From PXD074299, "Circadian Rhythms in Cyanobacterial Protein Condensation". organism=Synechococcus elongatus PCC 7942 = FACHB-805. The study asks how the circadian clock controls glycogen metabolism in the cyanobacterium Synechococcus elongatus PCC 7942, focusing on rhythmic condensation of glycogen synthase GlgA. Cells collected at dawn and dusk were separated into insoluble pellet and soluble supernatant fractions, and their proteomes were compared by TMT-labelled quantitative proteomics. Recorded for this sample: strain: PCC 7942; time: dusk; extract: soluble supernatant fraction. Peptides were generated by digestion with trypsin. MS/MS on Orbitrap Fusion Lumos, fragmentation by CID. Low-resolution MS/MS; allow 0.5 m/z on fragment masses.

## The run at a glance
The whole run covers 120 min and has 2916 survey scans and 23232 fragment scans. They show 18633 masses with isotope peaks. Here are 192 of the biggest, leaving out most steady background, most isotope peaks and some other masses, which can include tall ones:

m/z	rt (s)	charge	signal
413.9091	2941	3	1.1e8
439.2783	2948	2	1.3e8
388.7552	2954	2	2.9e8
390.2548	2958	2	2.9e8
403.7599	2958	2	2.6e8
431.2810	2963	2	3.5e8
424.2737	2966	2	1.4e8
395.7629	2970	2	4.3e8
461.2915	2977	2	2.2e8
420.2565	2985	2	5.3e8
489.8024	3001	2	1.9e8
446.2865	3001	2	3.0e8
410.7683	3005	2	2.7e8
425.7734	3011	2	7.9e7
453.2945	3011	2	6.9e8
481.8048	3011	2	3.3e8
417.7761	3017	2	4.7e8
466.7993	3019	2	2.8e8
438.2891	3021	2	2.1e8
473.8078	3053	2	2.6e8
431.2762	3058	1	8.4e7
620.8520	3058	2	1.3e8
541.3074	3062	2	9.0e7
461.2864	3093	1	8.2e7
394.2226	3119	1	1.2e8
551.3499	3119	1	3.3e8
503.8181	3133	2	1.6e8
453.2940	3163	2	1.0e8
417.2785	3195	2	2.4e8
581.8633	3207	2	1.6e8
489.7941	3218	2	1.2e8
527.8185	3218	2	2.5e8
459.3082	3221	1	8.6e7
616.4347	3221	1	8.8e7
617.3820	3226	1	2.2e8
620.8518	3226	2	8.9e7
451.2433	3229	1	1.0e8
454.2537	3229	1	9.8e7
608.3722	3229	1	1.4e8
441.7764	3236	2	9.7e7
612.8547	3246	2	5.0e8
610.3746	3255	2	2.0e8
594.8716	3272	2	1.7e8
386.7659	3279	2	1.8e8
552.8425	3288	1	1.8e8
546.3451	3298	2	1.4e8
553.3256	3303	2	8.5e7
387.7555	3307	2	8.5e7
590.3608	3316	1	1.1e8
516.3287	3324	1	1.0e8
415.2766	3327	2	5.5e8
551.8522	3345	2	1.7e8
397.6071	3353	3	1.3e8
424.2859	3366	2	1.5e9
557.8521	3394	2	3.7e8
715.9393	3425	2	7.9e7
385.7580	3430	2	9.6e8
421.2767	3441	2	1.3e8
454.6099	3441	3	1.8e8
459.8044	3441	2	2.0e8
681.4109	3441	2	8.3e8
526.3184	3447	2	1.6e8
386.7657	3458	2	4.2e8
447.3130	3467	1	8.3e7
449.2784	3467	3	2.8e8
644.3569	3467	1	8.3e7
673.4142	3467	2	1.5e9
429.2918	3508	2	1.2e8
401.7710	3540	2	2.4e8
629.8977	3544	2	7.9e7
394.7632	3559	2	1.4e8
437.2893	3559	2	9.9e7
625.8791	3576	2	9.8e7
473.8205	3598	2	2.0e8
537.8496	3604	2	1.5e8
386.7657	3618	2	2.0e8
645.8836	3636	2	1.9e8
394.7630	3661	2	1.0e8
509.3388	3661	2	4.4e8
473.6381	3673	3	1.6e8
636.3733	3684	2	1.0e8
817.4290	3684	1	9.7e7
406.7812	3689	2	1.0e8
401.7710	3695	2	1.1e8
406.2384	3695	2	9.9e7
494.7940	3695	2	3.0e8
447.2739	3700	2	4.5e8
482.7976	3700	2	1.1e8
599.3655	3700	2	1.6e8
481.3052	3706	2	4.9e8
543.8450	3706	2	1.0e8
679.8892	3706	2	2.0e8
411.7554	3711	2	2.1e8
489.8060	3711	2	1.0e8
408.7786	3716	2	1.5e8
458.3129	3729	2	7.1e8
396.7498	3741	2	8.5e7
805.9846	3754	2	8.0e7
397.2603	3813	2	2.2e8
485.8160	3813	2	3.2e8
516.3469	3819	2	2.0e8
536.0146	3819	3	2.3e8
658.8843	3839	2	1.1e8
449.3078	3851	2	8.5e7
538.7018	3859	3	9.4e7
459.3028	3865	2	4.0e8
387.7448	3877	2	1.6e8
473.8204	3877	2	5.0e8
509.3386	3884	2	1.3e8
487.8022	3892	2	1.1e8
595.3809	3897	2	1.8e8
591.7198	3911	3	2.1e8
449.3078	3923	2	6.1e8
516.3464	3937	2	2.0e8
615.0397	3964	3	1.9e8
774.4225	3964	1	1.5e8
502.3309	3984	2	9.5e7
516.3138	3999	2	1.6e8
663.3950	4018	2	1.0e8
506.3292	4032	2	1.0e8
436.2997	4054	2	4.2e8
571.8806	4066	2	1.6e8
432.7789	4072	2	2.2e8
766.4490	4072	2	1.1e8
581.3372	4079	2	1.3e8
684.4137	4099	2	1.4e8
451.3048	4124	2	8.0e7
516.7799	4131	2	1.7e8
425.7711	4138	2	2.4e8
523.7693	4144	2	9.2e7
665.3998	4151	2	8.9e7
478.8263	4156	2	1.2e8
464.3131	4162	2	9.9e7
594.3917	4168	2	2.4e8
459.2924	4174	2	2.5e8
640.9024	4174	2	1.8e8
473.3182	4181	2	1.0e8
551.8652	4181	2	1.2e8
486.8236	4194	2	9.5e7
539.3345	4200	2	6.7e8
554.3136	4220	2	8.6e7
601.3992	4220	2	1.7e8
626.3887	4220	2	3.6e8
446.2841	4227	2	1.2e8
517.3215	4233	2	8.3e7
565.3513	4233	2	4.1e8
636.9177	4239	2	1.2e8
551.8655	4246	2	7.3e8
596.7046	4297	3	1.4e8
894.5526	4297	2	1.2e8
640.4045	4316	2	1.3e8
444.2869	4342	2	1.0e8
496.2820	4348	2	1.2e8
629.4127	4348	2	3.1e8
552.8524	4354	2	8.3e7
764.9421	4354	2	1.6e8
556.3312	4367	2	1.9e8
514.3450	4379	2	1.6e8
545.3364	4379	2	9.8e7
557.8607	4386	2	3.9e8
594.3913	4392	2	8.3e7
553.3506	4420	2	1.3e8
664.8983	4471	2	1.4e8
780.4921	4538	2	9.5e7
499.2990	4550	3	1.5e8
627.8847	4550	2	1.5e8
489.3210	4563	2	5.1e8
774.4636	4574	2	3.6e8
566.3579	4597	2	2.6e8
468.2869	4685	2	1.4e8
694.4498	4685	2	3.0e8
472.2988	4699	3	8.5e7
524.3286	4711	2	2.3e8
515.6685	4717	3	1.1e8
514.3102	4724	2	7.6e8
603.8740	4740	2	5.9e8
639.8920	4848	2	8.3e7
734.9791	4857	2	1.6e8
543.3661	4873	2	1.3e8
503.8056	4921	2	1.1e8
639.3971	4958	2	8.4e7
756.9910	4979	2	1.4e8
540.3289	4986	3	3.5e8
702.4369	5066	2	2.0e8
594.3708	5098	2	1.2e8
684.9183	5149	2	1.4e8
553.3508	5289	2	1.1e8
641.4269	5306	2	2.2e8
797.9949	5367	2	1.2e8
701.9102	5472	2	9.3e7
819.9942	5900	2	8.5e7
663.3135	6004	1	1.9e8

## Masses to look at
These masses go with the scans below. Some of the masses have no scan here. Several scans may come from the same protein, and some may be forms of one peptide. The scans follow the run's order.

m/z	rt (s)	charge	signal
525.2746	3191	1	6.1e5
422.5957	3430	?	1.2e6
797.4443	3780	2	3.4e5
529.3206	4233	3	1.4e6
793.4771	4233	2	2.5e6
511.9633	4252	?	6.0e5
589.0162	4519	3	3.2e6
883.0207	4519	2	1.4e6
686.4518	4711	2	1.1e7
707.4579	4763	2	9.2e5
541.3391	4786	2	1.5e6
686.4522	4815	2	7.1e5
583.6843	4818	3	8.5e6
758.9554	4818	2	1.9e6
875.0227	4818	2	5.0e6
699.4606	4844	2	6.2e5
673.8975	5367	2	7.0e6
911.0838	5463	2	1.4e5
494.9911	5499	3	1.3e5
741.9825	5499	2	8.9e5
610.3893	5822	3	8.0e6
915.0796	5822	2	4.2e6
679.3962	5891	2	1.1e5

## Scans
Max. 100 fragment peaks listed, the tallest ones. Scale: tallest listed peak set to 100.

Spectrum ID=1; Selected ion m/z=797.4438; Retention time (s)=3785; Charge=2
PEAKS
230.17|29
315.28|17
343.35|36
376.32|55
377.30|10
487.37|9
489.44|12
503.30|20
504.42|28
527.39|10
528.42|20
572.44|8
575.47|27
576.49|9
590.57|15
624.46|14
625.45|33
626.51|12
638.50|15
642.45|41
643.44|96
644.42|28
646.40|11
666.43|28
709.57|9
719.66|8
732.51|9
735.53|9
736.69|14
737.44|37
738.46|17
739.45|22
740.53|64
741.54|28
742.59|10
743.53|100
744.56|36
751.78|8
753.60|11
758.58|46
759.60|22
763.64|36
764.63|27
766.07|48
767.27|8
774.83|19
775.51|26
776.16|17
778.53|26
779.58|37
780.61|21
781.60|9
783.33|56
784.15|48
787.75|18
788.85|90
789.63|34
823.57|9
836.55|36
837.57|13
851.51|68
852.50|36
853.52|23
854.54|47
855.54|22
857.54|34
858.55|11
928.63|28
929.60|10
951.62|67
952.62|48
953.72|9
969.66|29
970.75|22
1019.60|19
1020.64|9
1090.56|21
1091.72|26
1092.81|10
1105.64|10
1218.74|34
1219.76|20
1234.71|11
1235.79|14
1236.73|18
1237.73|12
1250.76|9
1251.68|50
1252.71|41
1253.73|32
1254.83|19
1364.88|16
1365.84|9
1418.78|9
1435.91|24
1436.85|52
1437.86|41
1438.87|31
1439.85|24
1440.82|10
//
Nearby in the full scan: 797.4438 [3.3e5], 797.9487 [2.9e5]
Assignment: (+229.16)-IC(+57.02)YANPAAQK(+229.16) (99%)
Peak annotations: [(376.32, "y1+ +K(+229.16)"), (504.42, "y2+ +Q"), (575.47, "y3+ +A"), (646.40, "y4+ +A"), (743.53, "y5+ +P"), (857.54, "y6+ +N"), (928.63, "y7+ +A"), (1091.72, "y8+ +Y"), (1251.68, "y9+ +C(+57.02)"), (343.35, "b1+ +(+229.16)-I"), (503.30, "b2+ +C(+57.02)"), (666.43, "b3+ +Y"), (737.44, "b4+ +A"), (851.51, "b5+ +N"), (1019.60, "b7+ +PA"), (1090.56, "b8+ +A"), (1218.74, "b9+ +Q"), (487.37, "y2-NH3+"), (1234.71, "y9-NH3+"), (315.28, "a1+"), (638.50, "a3+"), (788.85, "precursor-H2O++"), (377.30, "y1+ M+1"), (576.49, "y3+ M+1"), (738.46, "b4+ M+1"), (744.56, "y5+ M+1"), (852.50, "b5+ M+1"), (858.55, "y6+ M+1"), (929.60, "y7+ M+1"), (1020.64, "b7+ M+1"), (1092.81, "y8+ M+1"), (1219.76, "b9+ M+1"), (1252.71, "y9+ M+1")]

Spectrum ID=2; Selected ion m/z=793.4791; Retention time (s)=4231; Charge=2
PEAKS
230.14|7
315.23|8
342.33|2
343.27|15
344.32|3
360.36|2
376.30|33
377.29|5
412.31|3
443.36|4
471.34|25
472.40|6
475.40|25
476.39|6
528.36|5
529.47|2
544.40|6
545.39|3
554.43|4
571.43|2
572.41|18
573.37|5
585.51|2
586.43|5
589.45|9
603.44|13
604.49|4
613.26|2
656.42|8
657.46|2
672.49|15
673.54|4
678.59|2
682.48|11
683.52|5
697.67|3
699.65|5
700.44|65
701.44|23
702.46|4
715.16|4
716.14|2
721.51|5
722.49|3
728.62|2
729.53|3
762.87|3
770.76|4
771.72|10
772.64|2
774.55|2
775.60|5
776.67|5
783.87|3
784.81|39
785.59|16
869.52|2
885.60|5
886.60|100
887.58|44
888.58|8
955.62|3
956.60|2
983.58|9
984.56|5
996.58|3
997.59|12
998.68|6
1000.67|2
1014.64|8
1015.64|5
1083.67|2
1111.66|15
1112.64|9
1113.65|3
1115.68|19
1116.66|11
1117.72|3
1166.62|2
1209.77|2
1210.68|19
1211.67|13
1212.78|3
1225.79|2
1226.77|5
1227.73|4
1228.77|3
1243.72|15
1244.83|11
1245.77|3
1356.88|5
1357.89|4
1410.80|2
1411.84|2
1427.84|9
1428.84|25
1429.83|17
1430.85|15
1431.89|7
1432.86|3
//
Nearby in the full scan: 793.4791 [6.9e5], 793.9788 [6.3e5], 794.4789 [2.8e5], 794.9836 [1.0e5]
Assignment: (+229.16)-LQTQPWQVK(+229.16) (99%)
Peak annotations: [(376.30, "y1+ +K(+229.16)"), (475.40, "y2+ +V"), (603.44, "y3+ +Q"), (886.60, "y5+ +PW"), (1014.64, "y6+ +Q"), (1115.68, "y7+ +T"), (1243.72, "y8+ +Q"), (343.27, "b1+ +(+229.16)-L"), (471.34, "b2+ +Q"), (572.41, "b3+ +T"), (700.44, "b4+ +Q"), (983.58, "b6+ +PW"), (1111.66, "b7+ +Q"), (1210.68, "b8+ +V"), (586.43, "y3-NH3+"), (869.52, "y5-NH3+"), (996.58, "y6-H2O+"), (997.59, "y6-NH3+"), (1225.79, "y8-H2O+"), (1226.77, "y8-NH3+"), (554.43, "b3-H2O+"), (682.48, "b4-H2O+"), (315.23, "a1+"), (443.36, "a2+"), (544.40, "a3+"), (672.49, "a4+"), (955.62, "a6+"), (784.81, "precursor-H2O++"), (377.29, "y1+ M+1"), (472.40, "b2+ M+1"), (476.39, "y2+ M+1"), (573.37, "b3+ M+1"), (604.49, "y3+ M+1"), (701.44, "b4+ M+1"), (887.58, "y5+ M+1"), (984.56, "b6+ M+1"), (998.68, "y6-NH3+ M+1"), (1015.64, "y6+ M+1"), (1112.64, "b7+ M+1"), (1116.66, "y7+ M+1"), (1211.67, "b8+ M+1"), (1227.73, "y8-NH3+ M+1"), (1244.83, "y8+ M+1")]

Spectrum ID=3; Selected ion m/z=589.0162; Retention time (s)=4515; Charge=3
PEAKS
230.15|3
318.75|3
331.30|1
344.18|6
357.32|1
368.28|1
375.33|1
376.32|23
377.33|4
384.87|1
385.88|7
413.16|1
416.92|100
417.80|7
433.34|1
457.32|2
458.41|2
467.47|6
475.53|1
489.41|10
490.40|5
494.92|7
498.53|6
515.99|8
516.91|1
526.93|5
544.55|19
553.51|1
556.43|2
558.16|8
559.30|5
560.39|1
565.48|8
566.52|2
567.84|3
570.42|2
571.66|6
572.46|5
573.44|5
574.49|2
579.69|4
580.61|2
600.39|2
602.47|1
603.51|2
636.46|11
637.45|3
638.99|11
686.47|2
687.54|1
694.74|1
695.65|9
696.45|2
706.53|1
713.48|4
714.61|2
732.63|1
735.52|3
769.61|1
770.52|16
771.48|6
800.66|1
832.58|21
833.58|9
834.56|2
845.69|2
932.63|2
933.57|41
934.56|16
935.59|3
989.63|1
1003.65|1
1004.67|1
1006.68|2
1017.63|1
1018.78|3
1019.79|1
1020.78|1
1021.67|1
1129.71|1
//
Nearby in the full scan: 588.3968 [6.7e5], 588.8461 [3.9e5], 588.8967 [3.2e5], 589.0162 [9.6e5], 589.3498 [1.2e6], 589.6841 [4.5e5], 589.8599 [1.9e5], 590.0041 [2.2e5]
Assignment: (+229.16)-VAAEIGYPVM(+15.99)IK(+229.16) (99%)
Peak annotations: [(376.32, "y1+ +K(+229.16)"), (489.41, "y2+ +I"), (636.46, "y3+ +M(+15.99)"), (318.75, "y3++"), (735.52, "y4+ +V"), (832.58, "y5+ +P"), (416.92, "y5++"), (498.53, "y6++ +Y"), (526.93, "y7++ +G"), (600.39, "b4+"), (713.48, "b5+ +I"), (770.52, "b6+ +G"), (385.88, "b6++"), (933.57, "b7+ +Y"), (467.47, "b7++"), (515.99, "b8++ +P"), (565.48, "b9++ +V"), (695.65, "b11++ +M(+15.99)I"), (638.99, "b10++ or y9-H2O++"), (377.33, "y1+ M+1"), (637.45, "y3+ M+1"), (714.61, "b5+ M+1"), (771.48, "b6+ M+1"), (833.58, "y5+ M+1"), (934.56, "b7+ M+1")]

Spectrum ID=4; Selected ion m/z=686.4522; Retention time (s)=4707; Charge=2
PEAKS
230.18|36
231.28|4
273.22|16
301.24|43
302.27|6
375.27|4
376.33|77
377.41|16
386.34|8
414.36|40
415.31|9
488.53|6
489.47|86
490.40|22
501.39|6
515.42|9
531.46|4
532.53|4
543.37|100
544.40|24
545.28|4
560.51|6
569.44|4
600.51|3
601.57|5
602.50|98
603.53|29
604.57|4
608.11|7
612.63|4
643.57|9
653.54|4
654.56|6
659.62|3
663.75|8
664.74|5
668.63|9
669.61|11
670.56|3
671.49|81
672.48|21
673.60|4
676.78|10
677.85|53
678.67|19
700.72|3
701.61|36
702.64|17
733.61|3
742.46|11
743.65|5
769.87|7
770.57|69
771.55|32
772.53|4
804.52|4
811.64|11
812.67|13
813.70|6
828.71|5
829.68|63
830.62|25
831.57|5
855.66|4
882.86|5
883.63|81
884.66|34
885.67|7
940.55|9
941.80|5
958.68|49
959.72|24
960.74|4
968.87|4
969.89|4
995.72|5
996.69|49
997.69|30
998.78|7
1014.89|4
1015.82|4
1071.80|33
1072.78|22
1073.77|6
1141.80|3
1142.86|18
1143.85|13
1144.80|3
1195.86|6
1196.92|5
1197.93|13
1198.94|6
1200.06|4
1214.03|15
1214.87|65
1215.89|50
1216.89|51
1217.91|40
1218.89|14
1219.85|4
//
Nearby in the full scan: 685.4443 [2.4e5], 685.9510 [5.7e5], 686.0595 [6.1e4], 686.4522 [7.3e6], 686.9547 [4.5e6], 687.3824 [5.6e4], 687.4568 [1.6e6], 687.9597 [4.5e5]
Assignment: (+229.16)-ALEQVLLK(+229.16) (99%)
Peak annotations: [(376.33, "y1+ +K(+229.16)"), (489.47, "y2+ +L"), (602.50, "y3+ +L"), (701.61, "y4+ +V"), (829.68, "y5+ +Q"), (958.68, "y6+ +E"), (1071.80, "y7+ +L"), (301.24, "b1+ +(+229.16)-A"), (414.36, "b2+ +L"), (543.37, "b3+ +E"), (671.49, "b4+ +Q"), (770.57, "b5+ +V"), (883.63, "b6+ +L"), (996.69, "b7+ +L"), (811.64, "y5-H2O+"), (812.67, "y5-NH3+"), (653.54, "b4-H2O+"), (273.22, "a1+"), (386.34, "a2+"), (515.42, "a3+"), (855.66, "a6+"), (677.85, "precursor-H2O++"), (377.41, "y1+ M+1"), (415.31, "b2+ M+1"), (490.40, "y2+ M+1"), (544.40, "b3+ M+1"), (603.53, "y3+ M+1"), (672.48, "b4+ M+1"), (702.64, "y4+ M+1"), (771.55, "b5+ M+1"), (813.70, "y5-NH3+ M+1"), (830.62, "y5+ M+1"), (884.66, "b6+ M+1"), (959.72, "y6+ M+1"), (997.69, "b7+ M+1"), (1072.78, "y7+ M+1")]

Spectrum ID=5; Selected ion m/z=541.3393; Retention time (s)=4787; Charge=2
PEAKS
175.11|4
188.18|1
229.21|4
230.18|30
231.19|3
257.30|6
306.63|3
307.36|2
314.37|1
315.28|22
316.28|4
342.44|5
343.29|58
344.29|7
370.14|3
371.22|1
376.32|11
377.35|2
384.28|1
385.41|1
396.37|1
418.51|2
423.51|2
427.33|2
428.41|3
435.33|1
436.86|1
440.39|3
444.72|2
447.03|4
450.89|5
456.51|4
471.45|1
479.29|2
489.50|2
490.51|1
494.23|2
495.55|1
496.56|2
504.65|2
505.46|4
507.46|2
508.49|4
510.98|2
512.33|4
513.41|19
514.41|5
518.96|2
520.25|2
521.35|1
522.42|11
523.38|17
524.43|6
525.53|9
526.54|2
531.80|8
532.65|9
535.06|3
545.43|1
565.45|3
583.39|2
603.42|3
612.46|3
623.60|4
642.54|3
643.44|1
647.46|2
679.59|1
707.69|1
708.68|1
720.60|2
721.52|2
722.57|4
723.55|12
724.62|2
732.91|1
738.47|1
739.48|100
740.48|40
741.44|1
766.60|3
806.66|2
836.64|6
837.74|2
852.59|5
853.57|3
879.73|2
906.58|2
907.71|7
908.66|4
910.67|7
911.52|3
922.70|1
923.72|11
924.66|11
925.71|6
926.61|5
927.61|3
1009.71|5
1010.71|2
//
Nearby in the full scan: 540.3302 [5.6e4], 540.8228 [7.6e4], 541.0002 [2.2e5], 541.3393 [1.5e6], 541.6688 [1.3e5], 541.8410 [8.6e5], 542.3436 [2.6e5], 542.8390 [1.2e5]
Assignment: (+229.16)-LPPWLAR (95%)
Peak annotations: [(175.11, "y1+ +R"), (642.54, "y5+"), (739.48, "y6+ +P"), (343.29, "b1+ +(+229.16)-L"), (440.39, "b2+ +P"), (723.55, "b4+ +PW"), (836.64, "b5+ +L"), (907.71, "b6+ +A"), (229.21, "y2-NH3+"), (721.52, "y6-H2O+"), (722.57, "y6-NH3+"), (315.28, "a1+"), (532.65, "precursor-H2O++"), (643.44, "y5+ M+1"), (724.62, "b4+ M+1"), (740.48, "y6+ M+1"), (837.74, "b5+ M+1"), (908.66, "b6+ M+1")]

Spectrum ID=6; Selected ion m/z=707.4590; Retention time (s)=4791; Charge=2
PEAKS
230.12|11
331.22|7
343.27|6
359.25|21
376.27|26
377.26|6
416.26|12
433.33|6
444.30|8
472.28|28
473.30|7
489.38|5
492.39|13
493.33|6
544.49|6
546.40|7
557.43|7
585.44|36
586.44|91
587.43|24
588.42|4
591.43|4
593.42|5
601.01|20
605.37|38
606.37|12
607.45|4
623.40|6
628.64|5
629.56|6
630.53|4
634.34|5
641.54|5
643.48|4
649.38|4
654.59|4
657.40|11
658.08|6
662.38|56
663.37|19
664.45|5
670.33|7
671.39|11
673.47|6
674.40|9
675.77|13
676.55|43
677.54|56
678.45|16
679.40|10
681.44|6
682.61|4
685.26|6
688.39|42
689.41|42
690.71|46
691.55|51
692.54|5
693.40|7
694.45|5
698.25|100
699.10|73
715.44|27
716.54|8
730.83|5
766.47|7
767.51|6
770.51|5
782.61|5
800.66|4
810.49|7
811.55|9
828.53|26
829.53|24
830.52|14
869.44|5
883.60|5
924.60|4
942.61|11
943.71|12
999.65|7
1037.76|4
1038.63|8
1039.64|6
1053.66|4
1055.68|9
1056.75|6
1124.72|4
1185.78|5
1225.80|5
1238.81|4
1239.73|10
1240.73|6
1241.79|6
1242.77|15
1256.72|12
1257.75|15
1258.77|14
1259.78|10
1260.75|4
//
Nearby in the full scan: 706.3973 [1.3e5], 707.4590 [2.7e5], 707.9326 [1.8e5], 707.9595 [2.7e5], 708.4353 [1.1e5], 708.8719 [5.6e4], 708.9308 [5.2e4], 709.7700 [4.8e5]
Assignment: unassigned

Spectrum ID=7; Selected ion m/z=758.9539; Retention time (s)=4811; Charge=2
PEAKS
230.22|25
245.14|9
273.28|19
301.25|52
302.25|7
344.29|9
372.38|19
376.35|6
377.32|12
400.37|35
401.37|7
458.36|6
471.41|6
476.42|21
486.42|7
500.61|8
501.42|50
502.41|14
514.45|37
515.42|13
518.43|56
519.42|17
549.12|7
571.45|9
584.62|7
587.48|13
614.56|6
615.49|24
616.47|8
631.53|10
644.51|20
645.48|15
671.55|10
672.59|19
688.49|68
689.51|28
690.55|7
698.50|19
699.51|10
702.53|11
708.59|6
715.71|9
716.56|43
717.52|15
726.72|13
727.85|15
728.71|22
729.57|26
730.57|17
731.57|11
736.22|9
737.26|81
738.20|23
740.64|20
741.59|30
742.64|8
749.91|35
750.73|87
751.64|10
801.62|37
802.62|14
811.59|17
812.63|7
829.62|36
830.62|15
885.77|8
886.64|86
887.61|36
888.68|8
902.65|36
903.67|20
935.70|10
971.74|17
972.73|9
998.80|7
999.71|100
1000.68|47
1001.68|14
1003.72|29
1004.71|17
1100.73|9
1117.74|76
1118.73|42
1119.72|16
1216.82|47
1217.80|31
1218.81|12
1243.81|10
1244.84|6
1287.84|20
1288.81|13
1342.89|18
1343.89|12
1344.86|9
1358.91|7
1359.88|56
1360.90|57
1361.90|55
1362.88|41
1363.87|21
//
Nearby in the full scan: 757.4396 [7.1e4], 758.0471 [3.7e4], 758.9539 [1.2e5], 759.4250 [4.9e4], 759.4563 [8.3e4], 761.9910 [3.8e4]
Assignment: (+229.16)-AVNTTIGLPFVR (99%)
Peak annotations: [(518.43, "y4+"), (631.53, "y5+ +L"), (688.49, "y6+ +G"), (801.62, "y7+ +I"), (902.65, "y8+ +T"), (1003.72, "y9+ +T"), (1117.74, "y10+ +N"), (1216.82, "y11+ +V"), (301.25, "b1+ +(+229.16)-A"), (400.37, "b2+ +V"), (514.45, "b3+ +N"), (615.49, "b4+ +T"), (716.56, "b5+ +T"), (829.62, "b6+ +I"), (886.64, "b7+ +G"), (999.71, "b8+ +L"), (1243.81, "b10+ +PF"), (1342.89, "b11+ +V"), (501.42, "y4-NH3+"), (614.56, "y5-NH3+"), (885.77, "y8-NH3+"), (1100.73, "y10-NH3+"), (698.50, "b5-H2O+"), (811.59, "b6-H2O+"), (273.28, "a1+"), (372.38, "a2+"), (486.42, "a3+"), (587.48, "a4+"), (971.74, "a8+"), (749.91, "precursor-H2O++"), (515.42, "b3+ M+1"), (519.42, "y4+ M+1"), (616.47, "b4+ M+1"), (689.51, "y6+ M+1"), (717.52, "b5+ M+1"), (802.62, "y7+ M+1"), (830.62, "b6+ M+1"), (887.61, "b7+ M+1"), (903.67, "y8+ M+1"), (1000.68, "b8+ M+1"), (1004.71, "y9+ M+1"), (1118.73, "y10+ M+1"), (1217.80, "y11+ M+1"), (1244.84, "b10+ M+1"), (1343.89, "b11+ M+1")]

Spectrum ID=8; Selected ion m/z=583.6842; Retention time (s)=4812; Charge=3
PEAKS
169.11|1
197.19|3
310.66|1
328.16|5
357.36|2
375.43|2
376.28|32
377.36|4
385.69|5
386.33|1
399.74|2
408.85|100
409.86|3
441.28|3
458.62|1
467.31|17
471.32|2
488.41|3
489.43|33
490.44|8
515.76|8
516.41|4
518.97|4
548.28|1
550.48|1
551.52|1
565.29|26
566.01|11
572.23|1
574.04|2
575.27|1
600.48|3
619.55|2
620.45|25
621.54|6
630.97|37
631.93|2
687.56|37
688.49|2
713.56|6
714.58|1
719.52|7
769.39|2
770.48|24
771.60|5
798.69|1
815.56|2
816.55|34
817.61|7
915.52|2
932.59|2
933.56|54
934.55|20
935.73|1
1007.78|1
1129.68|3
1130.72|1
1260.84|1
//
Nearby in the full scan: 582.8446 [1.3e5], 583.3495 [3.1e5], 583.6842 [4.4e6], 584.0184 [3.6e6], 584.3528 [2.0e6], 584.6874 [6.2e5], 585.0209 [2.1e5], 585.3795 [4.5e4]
Relative to scan 3, the neutral mass is about 16.00 Da lighter. Shared peaks include scan 3's b6+, b6++, b7+, b7++, b8++, b9++, y1+ and y2+. Moved by the same mass, divided by the ion's charge: scan 3's b11++ to 687.56, y3+ to 620.45, y4+ to 719.52, y5+ to 816.55, y5++ to 408.85.
Assignment: (+229.16)-VAAEIGYPVMIK(+229.16) (99%)
Peak annotations: [(376.28, "y1+ +K(+229.16)"), (489.43, "y2+ +I"), (620.45, "y3+ +M"), (719.52, "y4+ +V"), (816.55, "y5+ +P"), (408.85, "y5++"), (518.97, "y7++ +GY"), (600.48, "b4+"), (713.56, "b5+ +I"), (770.48, "b6+ +G"), (385.69, "b6++"), (933.56, "b7+ +Y"), (467.31, "b7++"), (515.76, "b8++ +P"), (1129.68, "b9+ +V"), (565.29, "b9++"), (630.97, "b10++ +M"), (687.56, "b11++ +I"), (377.36, "y1+ M+1"), (621.54, "y3+ M+1"), (714.58, "b5+ M+1"), (771.60, "b6+ M+1"), (817.61, "y5+ M+1"), (934.55, "b7+ M+1"), (1130.72, "b9+ M+1")]

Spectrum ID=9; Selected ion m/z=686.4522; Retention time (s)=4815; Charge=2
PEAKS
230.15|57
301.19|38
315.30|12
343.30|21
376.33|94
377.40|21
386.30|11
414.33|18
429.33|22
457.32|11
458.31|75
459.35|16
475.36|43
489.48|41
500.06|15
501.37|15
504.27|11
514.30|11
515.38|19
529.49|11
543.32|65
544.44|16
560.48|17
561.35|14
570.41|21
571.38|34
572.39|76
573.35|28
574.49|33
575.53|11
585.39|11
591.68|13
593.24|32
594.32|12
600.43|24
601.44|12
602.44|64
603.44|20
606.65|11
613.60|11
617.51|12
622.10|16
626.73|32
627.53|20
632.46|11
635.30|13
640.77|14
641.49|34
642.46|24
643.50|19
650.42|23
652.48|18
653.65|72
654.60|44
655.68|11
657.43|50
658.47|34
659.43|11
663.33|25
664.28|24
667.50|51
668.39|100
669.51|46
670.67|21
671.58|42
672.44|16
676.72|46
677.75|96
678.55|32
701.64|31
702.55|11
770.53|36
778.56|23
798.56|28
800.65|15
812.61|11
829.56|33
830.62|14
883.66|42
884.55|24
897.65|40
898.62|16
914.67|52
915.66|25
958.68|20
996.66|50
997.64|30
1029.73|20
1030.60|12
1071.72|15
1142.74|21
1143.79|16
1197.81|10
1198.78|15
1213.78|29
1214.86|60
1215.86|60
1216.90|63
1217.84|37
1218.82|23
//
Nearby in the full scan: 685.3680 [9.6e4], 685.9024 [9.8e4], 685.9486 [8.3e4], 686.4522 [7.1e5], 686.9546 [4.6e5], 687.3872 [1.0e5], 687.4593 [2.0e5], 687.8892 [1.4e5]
The same precursor as scan 4, but 2 min later. Recurring here: scan 4's b7+, y1+, y2+, y3+, y4+, y5+, y6+ and y7+.
Assignment: (+229.16)-ALEQVLLK(+229.16) (99%)
Peak annotations: [(376.33, "y1+ +K(+229.16)"), (489.48, "y2+ +L"), (602.44, "y3+ +L"), (701.64, "y4+ +V"), (829.56, "y5+ +Q"), (958.68, "y6+ +E"), (1071.72, "y7+ +L"), (301.19, "b1+ +(+229.16)-A"), (414.33, "b2+ +L"), (543.32, "b3+ +E"), (671.58, "b4+ +Q"), (770.53, "b5+ +V"), (883.66, "b6+ +L"), (996.66, "b7+ +L"), (812.61, "y5-NH3+"), (386.30, "a2+"), (515.38, "a3+"), (677.75, "precursor-H2O++"), (377.40, "y1+ M+1"), (544.44, "b3+ M+1"), (603.44, "y3+ M+1"), (672.44, "b4+ M+1"), (702.55, "y4+ M+1"), (830.62, "y5+ M+1"), (884.55, "b6+ M+1"), (997.64, "b7+ M+1")]

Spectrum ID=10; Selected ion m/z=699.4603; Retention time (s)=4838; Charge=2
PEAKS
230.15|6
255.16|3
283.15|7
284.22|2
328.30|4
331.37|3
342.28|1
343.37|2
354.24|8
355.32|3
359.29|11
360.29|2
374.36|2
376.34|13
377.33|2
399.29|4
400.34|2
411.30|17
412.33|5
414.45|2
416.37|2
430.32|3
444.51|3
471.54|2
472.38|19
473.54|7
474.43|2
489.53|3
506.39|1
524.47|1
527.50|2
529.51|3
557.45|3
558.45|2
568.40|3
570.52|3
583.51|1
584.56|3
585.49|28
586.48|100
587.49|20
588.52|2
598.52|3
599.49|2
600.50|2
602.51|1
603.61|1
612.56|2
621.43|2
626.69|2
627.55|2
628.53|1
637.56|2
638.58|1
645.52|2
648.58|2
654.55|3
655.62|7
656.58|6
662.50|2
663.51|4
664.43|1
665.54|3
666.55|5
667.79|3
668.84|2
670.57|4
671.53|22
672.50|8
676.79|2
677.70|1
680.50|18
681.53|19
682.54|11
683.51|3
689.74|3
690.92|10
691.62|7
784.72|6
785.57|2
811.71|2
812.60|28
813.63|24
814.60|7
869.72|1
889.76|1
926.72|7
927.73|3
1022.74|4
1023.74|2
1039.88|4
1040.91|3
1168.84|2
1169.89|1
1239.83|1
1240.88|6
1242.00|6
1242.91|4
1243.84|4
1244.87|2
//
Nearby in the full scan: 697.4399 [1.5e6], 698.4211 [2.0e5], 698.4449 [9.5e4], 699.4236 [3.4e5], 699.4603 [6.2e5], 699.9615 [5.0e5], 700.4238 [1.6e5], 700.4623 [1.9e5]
Assignment: (+229.16)-ELINIPIK(+229.16) (98%)
Peak annotations: [(376.34, "y1+ +K(+229.16)"), (489.53, "y2+ +I"), (586.48, "y3+ +P"), (813.63, "y5+ +NI"), (926.72, "y6+ +I"), (1039.88, "y7+ +L"), (359.29, "b1+ +(+229.16)-E"), (472.38, "b2+ +L"), (585.49, "b3+ +I"), (812.60, "b5+ +NI"), (681.53, "b4-H2O+"), (331.37, "a1+"), (444.51, "a2+"), (557.45, "a3+"), (671.53, "a4+"), (360.29, "b1+ M+1"), (377.33, "y1+ M+1"), (473.54, "b2+ M+1"), (587.49, "y3+ M+1"), (682.54, "b4-H2O+ M+1"), (814.60, "y5+ M+1"), (927.73, "y6+ M+1"), (1040.91, "y7+ M+1")]

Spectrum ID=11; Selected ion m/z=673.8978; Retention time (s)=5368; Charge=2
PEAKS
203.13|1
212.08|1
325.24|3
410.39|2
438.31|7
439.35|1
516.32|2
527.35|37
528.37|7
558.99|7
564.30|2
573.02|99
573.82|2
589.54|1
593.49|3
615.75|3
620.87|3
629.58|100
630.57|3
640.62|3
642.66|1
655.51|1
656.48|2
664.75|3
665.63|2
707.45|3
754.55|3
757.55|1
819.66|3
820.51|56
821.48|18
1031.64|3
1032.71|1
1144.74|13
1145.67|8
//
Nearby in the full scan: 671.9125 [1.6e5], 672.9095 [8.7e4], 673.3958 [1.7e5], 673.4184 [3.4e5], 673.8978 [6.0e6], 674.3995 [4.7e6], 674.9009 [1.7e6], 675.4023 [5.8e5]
Assignment: (+229.16)-SYLNIPNIIA (99%)
Peak annotations: [(203.13, "y2+ +IA"), (527.35, "y5+ +PNI"), (640.62, "y6+ +I"), (754.55, "y7+ +N"), (593.49, "b3+ +(+229.16)-SYL"), (707.45, "b4+ +N"), (820.51, "b5+ +I"), (1031.64, "b7+ +PN"), (1144.74, "b8+ +I"), (528.37, "y5+ M+1"), (821.48, "b5+ M+1"), (1032.71, "b7+ M+1"), (1145.67, "b8+ M+1")]

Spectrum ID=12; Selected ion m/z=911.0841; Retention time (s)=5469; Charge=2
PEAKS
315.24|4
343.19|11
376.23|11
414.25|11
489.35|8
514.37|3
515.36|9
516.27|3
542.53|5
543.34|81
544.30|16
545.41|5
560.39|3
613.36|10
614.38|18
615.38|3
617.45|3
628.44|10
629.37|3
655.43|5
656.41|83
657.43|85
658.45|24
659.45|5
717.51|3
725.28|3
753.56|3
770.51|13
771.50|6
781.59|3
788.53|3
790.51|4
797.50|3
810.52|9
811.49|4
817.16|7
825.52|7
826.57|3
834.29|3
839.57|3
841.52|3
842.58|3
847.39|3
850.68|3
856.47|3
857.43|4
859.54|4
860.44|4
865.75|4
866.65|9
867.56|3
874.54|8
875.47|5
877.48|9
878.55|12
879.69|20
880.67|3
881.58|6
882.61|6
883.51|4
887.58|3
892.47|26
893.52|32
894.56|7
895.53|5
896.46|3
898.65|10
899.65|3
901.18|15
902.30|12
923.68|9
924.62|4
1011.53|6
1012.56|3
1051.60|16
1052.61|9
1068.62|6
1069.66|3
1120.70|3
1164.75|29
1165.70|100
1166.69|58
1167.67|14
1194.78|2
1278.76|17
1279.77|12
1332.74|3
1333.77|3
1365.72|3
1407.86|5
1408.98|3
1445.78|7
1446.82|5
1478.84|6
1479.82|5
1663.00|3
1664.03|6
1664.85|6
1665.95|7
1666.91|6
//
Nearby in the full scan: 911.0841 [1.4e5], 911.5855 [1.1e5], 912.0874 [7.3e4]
Assignment: (+229.16)-LAELPGLQLPALK(+229.16) (99%)
Peak annotations: [(376.23, "y1+ +K(+229.16)"), (489.35, "y2+ +L"), (560.39, "y3+ +A"), (657.43, "y4+ +P"), (770.51, "y5+ +L"), (898.65, "y6+ +Q"), (1068.62, "y8+ +GL"), (1165.70, "y9+ +P"), (1278.76, "y10+ +L"), (1407.86, "y11+ +E"), (1478.84, "y12+ +A"), (343.19, "b1+ +(+229.16)-L"), (414.25, "b2+ +A"), (543.34, "b3+ +E"), (656.41, "b4+ +L"), (810.52, "b6+ +PG"), (923.68, "b7+ +L"), (1051.60, "b8+ +Q"), (1164.75, "b9+ +L"), (1332.74, "b11+ +PA"), (1445.78, "b12+ +L"), (881.58, "y6-NH3+"), (315.24, "a1+"), (515.36, "a3+"), (628.44, "a4+"), (544.30, "b3+ M+1"), (658.45, "y4+ M+1"), (771.50, "y5+ M+1"), (811.49, "b6+ M+1"), (899.65, "y6+ M+1"), (924.62, "b7+ M+1"), (1052.61, "b8+ M+1"), (1069.66, "y8+ M+1"), (1166.69, "y9+ M+1"), (1279.77, "y10+ M+1"), (1408.98, "y11+ M+1"), (1446.82, "b12+ M+1"), (1479.82, "y12+ M+1")]

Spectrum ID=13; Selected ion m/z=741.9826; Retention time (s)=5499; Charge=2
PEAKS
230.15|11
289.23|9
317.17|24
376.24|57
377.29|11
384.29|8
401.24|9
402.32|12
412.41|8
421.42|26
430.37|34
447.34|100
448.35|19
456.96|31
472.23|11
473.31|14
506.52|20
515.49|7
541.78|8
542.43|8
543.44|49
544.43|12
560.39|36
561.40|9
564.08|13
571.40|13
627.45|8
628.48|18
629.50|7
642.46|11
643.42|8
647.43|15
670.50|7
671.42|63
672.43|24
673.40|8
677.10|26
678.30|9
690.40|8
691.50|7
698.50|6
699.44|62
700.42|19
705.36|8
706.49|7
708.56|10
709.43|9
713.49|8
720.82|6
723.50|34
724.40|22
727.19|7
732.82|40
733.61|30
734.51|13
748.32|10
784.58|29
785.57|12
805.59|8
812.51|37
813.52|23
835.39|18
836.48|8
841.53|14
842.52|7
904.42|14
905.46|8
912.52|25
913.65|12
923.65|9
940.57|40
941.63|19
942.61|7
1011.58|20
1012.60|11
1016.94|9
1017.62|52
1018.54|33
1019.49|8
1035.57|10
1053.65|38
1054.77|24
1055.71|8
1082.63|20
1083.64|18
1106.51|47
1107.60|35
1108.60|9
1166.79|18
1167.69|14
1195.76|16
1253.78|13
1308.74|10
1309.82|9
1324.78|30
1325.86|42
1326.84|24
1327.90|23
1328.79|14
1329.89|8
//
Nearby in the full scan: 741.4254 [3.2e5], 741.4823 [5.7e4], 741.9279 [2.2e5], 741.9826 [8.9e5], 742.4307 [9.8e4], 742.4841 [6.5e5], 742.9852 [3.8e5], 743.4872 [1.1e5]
Assignment: (+229.16)-SLLQLGAVALIR (99%)
Peak annotations: [(401.24, "y3+ +LIR"), (472.23, "y4+ +A"), (571.40, "y5+ +V"), (642.46, "y6+ +A"), (699.44, "y7+ +G"), (812.51, "y8+ +L"), (940.57, "y9+ +Q"), (1053.65, "y10+ +L"), (1166.79, "y11+ +L"), (317.17, "b1+ +(+229.16)-S"), (430.37, "b2+ +L"), (543.44, "b3+ +L"), (671.42, "b4+ +Q"), (784.58, "b5+ +L"), (841.53, "b6+ +G"), (912.52, "b7+ +A"), (1011.58, "b8+ +V"), (1082.63, "b9+ +A"), (1195.76, "b10+ +L"), (1308.74, "b11+ +I"), (384.29, "y3-NH3+"), (289.23, "a1+"), (402.32, "a2+"), (515.49, "a3+"), (732.82, "precursor-H2O++"), (544.43, "b3+ M+1"), (672.43, "b4+ M+1"), (700.42, "y7+ M+1"), (785.57, "b5+ M+1"), (813.52, "y8+ M+1"), (842.52, "b6+ M+1"), (913.65, "b7+ M+1"), (941.63, "y9+ M+1"), (1012.60, "b8+ M+1"), (1054.77, "y10+ M+1"), (1167.69, "y11+ M+1"), (1309.82, "b11+ M+1")]

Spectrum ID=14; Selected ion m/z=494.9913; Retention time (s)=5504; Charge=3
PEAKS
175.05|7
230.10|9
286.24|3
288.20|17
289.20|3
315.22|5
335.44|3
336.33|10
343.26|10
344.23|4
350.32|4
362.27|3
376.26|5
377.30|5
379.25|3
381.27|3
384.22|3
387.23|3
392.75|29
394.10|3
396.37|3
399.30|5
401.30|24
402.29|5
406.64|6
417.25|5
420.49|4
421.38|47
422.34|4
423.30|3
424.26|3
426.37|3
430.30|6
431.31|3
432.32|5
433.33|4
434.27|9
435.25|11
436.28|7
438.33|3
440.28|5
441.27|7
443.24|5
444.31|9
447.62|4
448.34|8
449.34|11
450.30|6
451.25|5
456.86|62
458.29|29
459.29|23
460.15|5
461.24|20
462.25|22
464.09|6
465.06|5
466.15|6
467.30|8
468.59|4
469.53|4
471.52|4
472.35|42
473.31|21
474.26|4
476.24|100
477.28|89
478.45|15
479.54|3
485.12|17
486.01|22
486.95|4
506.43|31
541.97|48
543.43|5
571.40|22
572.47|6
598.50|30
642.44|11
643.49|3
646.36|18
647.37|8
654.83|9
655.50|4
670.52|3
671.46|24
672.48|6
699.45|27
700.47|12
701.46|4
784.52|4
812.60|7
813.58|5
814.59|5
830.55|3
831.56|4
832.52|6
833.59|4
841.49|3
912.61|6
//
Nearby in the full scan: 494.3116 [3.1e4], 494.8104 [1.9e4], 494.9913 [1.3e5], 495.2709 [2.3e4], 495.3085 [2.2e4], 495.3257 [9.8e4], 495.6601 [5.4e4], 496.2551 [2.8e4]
The same neutral mass as scan 13, at another charge and at about the same time. Recurring here: that scan's b6+, b7+, y3+, y4+, y5+, y6+, y7+ and y8+.
Assignment: (+229.16)-SLLQLGAVALIR (99%)
Peak annotations: [(175.05, "y1+ +R"), (288.20, "y2+ +I"), (401.30, "y3+ +L"), (472.35, "y4+ +A"), (571.40, "y5+ +V"), (642.44, "y6+ +A"), (699.45, "y7+ +G"), (812.60, "y8+ +L"), (430.30, "b2+ +(+229.16)-SL"), (543.43, "b3+ +L"), (671.46, "b4+ +Q"), (784.52, "b5+ +L"), (392.75, "b5++"), (841.49, "b6+ +G"), (421.38, "b6++"), (912.61, "b7+ +A"), (456.86, "b7++"), (506.43, "b8++ +V"), (541.97, "b9++ +A"), (598.50, "b10++ +L"), (654.83, "b11++ +I"), (572.47, "y5+ M+1"), (672.48, "b4+ M+1"), (700.47, "y7+ M+1"), (813.58, "y8+ M+1")]

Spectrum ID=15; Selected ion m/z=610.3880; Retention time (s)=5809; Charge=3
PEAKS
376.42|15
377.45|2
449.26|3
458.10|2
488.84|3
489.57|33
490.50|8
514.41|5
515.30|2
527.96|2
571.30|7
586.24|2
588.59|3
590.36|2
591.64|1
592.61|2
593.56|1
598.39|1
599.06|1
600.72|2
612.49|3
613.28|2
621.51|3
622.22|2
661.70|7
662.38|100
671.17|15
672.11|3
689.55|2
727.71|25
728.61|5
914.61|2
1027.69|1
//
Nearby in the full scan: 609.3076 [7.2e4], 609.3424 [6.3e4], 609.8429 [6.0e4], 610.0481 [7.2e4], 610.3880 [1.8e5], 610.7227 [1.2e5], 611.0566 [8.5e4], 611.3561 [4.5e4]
Assignment: (+229.16)-GLDLNTAILTVLK(+229.16) (99%)
Peak annotations: [(376.42, "y1+ +K(+229.16)"), (489.57, "y2+ +L"), (588.59, "y3+ +V"), (689.55, "y4+ +T"), (914.61, "b7+"), (458.10, "b7++"), (1027.69, "b8+ +I"), (514.41, "b8++"), (621.51, "b10++ +LT"), (671.17, "b11++ +V"), (727.71, "b12++ +L"), (612.49, "b10-H2O++"), (662.38, "b11-H2O++"), (377.45, "y1+ M+1"), (490.50, "y2+ M+1")]

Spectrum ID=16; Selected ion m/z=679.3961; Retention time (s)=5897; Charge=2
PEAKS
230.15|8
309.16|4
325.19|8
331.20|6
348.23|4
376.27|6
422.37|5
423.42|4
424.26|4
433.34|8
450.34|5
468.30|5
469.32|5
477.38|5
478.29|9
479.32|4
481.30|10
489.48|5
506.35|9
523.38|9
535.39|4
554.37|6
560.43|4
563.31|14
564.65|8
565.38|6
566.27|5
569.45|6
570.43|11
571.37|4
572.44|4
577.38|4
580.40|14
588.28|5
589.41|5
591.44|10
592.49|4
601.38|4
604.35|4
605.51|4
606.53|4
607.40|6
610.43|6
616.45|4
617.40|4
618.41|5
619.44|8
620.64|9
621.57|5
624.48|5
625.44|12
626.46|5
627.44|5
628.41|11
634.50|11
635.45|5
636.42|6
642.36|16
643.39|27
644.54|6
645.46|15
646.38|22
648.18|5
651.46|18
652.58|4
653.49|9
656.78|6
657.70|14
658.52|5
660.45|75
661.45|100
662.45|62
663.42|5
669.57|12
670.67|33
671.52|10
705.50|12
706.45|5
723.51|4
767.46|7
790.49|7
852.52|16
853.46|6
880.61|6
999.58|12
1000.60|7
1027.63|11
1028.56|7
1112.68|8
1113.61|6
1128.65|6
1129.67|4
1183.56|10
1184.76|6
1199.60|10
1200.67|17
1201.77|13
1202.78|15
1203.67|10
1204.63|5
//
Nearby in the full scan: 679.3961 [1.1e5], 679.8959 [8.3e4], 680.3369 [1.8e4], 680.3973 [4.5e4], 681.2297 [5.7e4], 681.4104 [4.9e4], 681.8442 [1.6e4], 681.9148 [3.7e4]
Assignment: (+229.16)-TFLNFFLAR (90%)
Peak annotations: [(506.35, "y4+"), (653.49, "y5+ +F"), (767.46, "y6+ +N"), (880.61, "y7+ +L"), (1027.63, "y8+ +F"), (331.20, "b1+ +(+229.16)-T"), (478.29, "b2+ +F"), (591.44, "b3+ +L"), (705.50, "b4+ +N"), (852.52, "b5+ +F"), (999.58, "b6+ +F"), (1112.68, "b7+ +L"), (636.42, "y5-NH3+"), (450.34, "a2+"), (563.31, "a3+"), (670.67, "precursor-H2O++"), (592.49, "b3+ M+1"), (706.45, "b4+ M+1"), (853.46, "b5+ M+1"), (1000.60, "b6+ M+1"), (1028.56, "y8+ M+1"), (1113.61, "b7+ M+1")]

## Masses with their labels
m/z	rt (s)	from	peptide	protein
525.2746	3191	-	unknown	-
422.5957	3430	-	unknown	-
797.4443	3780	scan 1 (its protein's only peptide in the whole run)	(+229.16)-IC(+57.02)YANPAAQK(+229.16)	Response regulator receiver modulated diguanylate cyclase/phosphodiesterase with PAS/PAC sensor(S) (Q31NI4) (rests on one peptide)
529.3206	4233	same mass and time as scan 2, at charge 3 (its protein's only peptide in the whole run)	(+229.16)-LQTQPWQVK(+229.16)	topA (rests on one peptide)
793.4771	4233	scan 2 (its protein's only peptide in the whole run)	(+229.16)-LQTQPWQVK(+229.16)	topA (rests on one peptide)
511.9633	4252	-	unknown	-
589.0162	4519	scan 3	(+229.16)-VAAEIGYPVM(+15.99)IK(+229.16)	accC
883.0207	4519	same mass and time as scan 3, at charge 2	(+229.16)-VAAEIGYPVM(+15.99)IK(+229.16)	accC
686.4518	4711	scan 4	(+229.16)-ALEQVLLK(+229.16)	dTDP-glucose 4,6-dehydratase (Q31LD9)
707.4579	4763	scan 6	unknown	-
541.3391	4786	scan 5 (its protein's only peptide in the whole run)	(+229.16)-LPPWLAR	Cbb3-type cytochrome oxidase subunit 1-like (Q31RT5) (rests on one peptide)
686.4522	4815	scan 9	(+229.16)-ALEQVLLK(+229.16)	dTDP-glucose 4,6-dehydratase (Q31LD9)
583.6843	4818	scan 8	(+229.16)-VAAEIGYPVMIK(+229.16)	accC
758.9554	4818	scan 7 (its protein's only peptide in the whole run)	(+229.16)-AVNTTIGLPFVR	pdxA (rests on one peptide)
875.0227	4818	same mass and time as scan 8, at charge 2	(+229.16)-VAAEIGYPVMIK(+229.16)	accC
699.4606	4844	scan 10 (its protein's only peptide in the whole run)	(+229.16)-ELINIPIK(+229.16)	Uncharacterized protein (Q31KJ4) (rests on one peptide)
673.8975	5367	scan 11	(+229.16)-SYLNIPNIIA	accC
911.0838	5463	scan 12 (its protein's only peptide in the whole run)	(+229.16)-LAELPGLQLPALK(+229.16)	Arginine decarboxylase (Q31QD0) (rests on one peptide)
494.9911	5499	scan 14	(+229.16)-SLLQLGAVALIR	Sll0939 protein (Q31NL1)
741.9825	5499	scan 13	(+229.16)-SLLQLGAVALIR	Sll0939 protein (Q31NL1)
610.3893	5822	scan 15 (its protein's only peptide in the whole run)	(+229.16)-GLDLNTAILTVLK(+229.16)	Glutamate-ammonia ligase, glutamine synthetase type III (Q31RW8) (rests on one peptide)
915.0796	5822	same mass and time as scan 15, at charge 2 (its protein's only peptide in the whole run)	(+229.16)-GLDLNTAILTVLK(+229.16)	Glutamate-ammonia ligase, glutamine synthetase type III (Q31RW8) (rests on one peptide)
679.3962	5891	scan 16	(+229.16)-TFLNFFLAR	Sll0939 protein (Q31NL1)

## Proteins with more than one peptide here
- Scans 3, 8 and 11: 2 peptides of Biotin carboxylase (accC, Q54755). These scans cover residues 60-69 and 148-159 of its 453 residues.
- Scans 13, 14 and 16: 2 peptides of Sll0939 protein (Synpcc7942_1328, Q31NL1). These scans cover residues 89-109 of its 130 residues.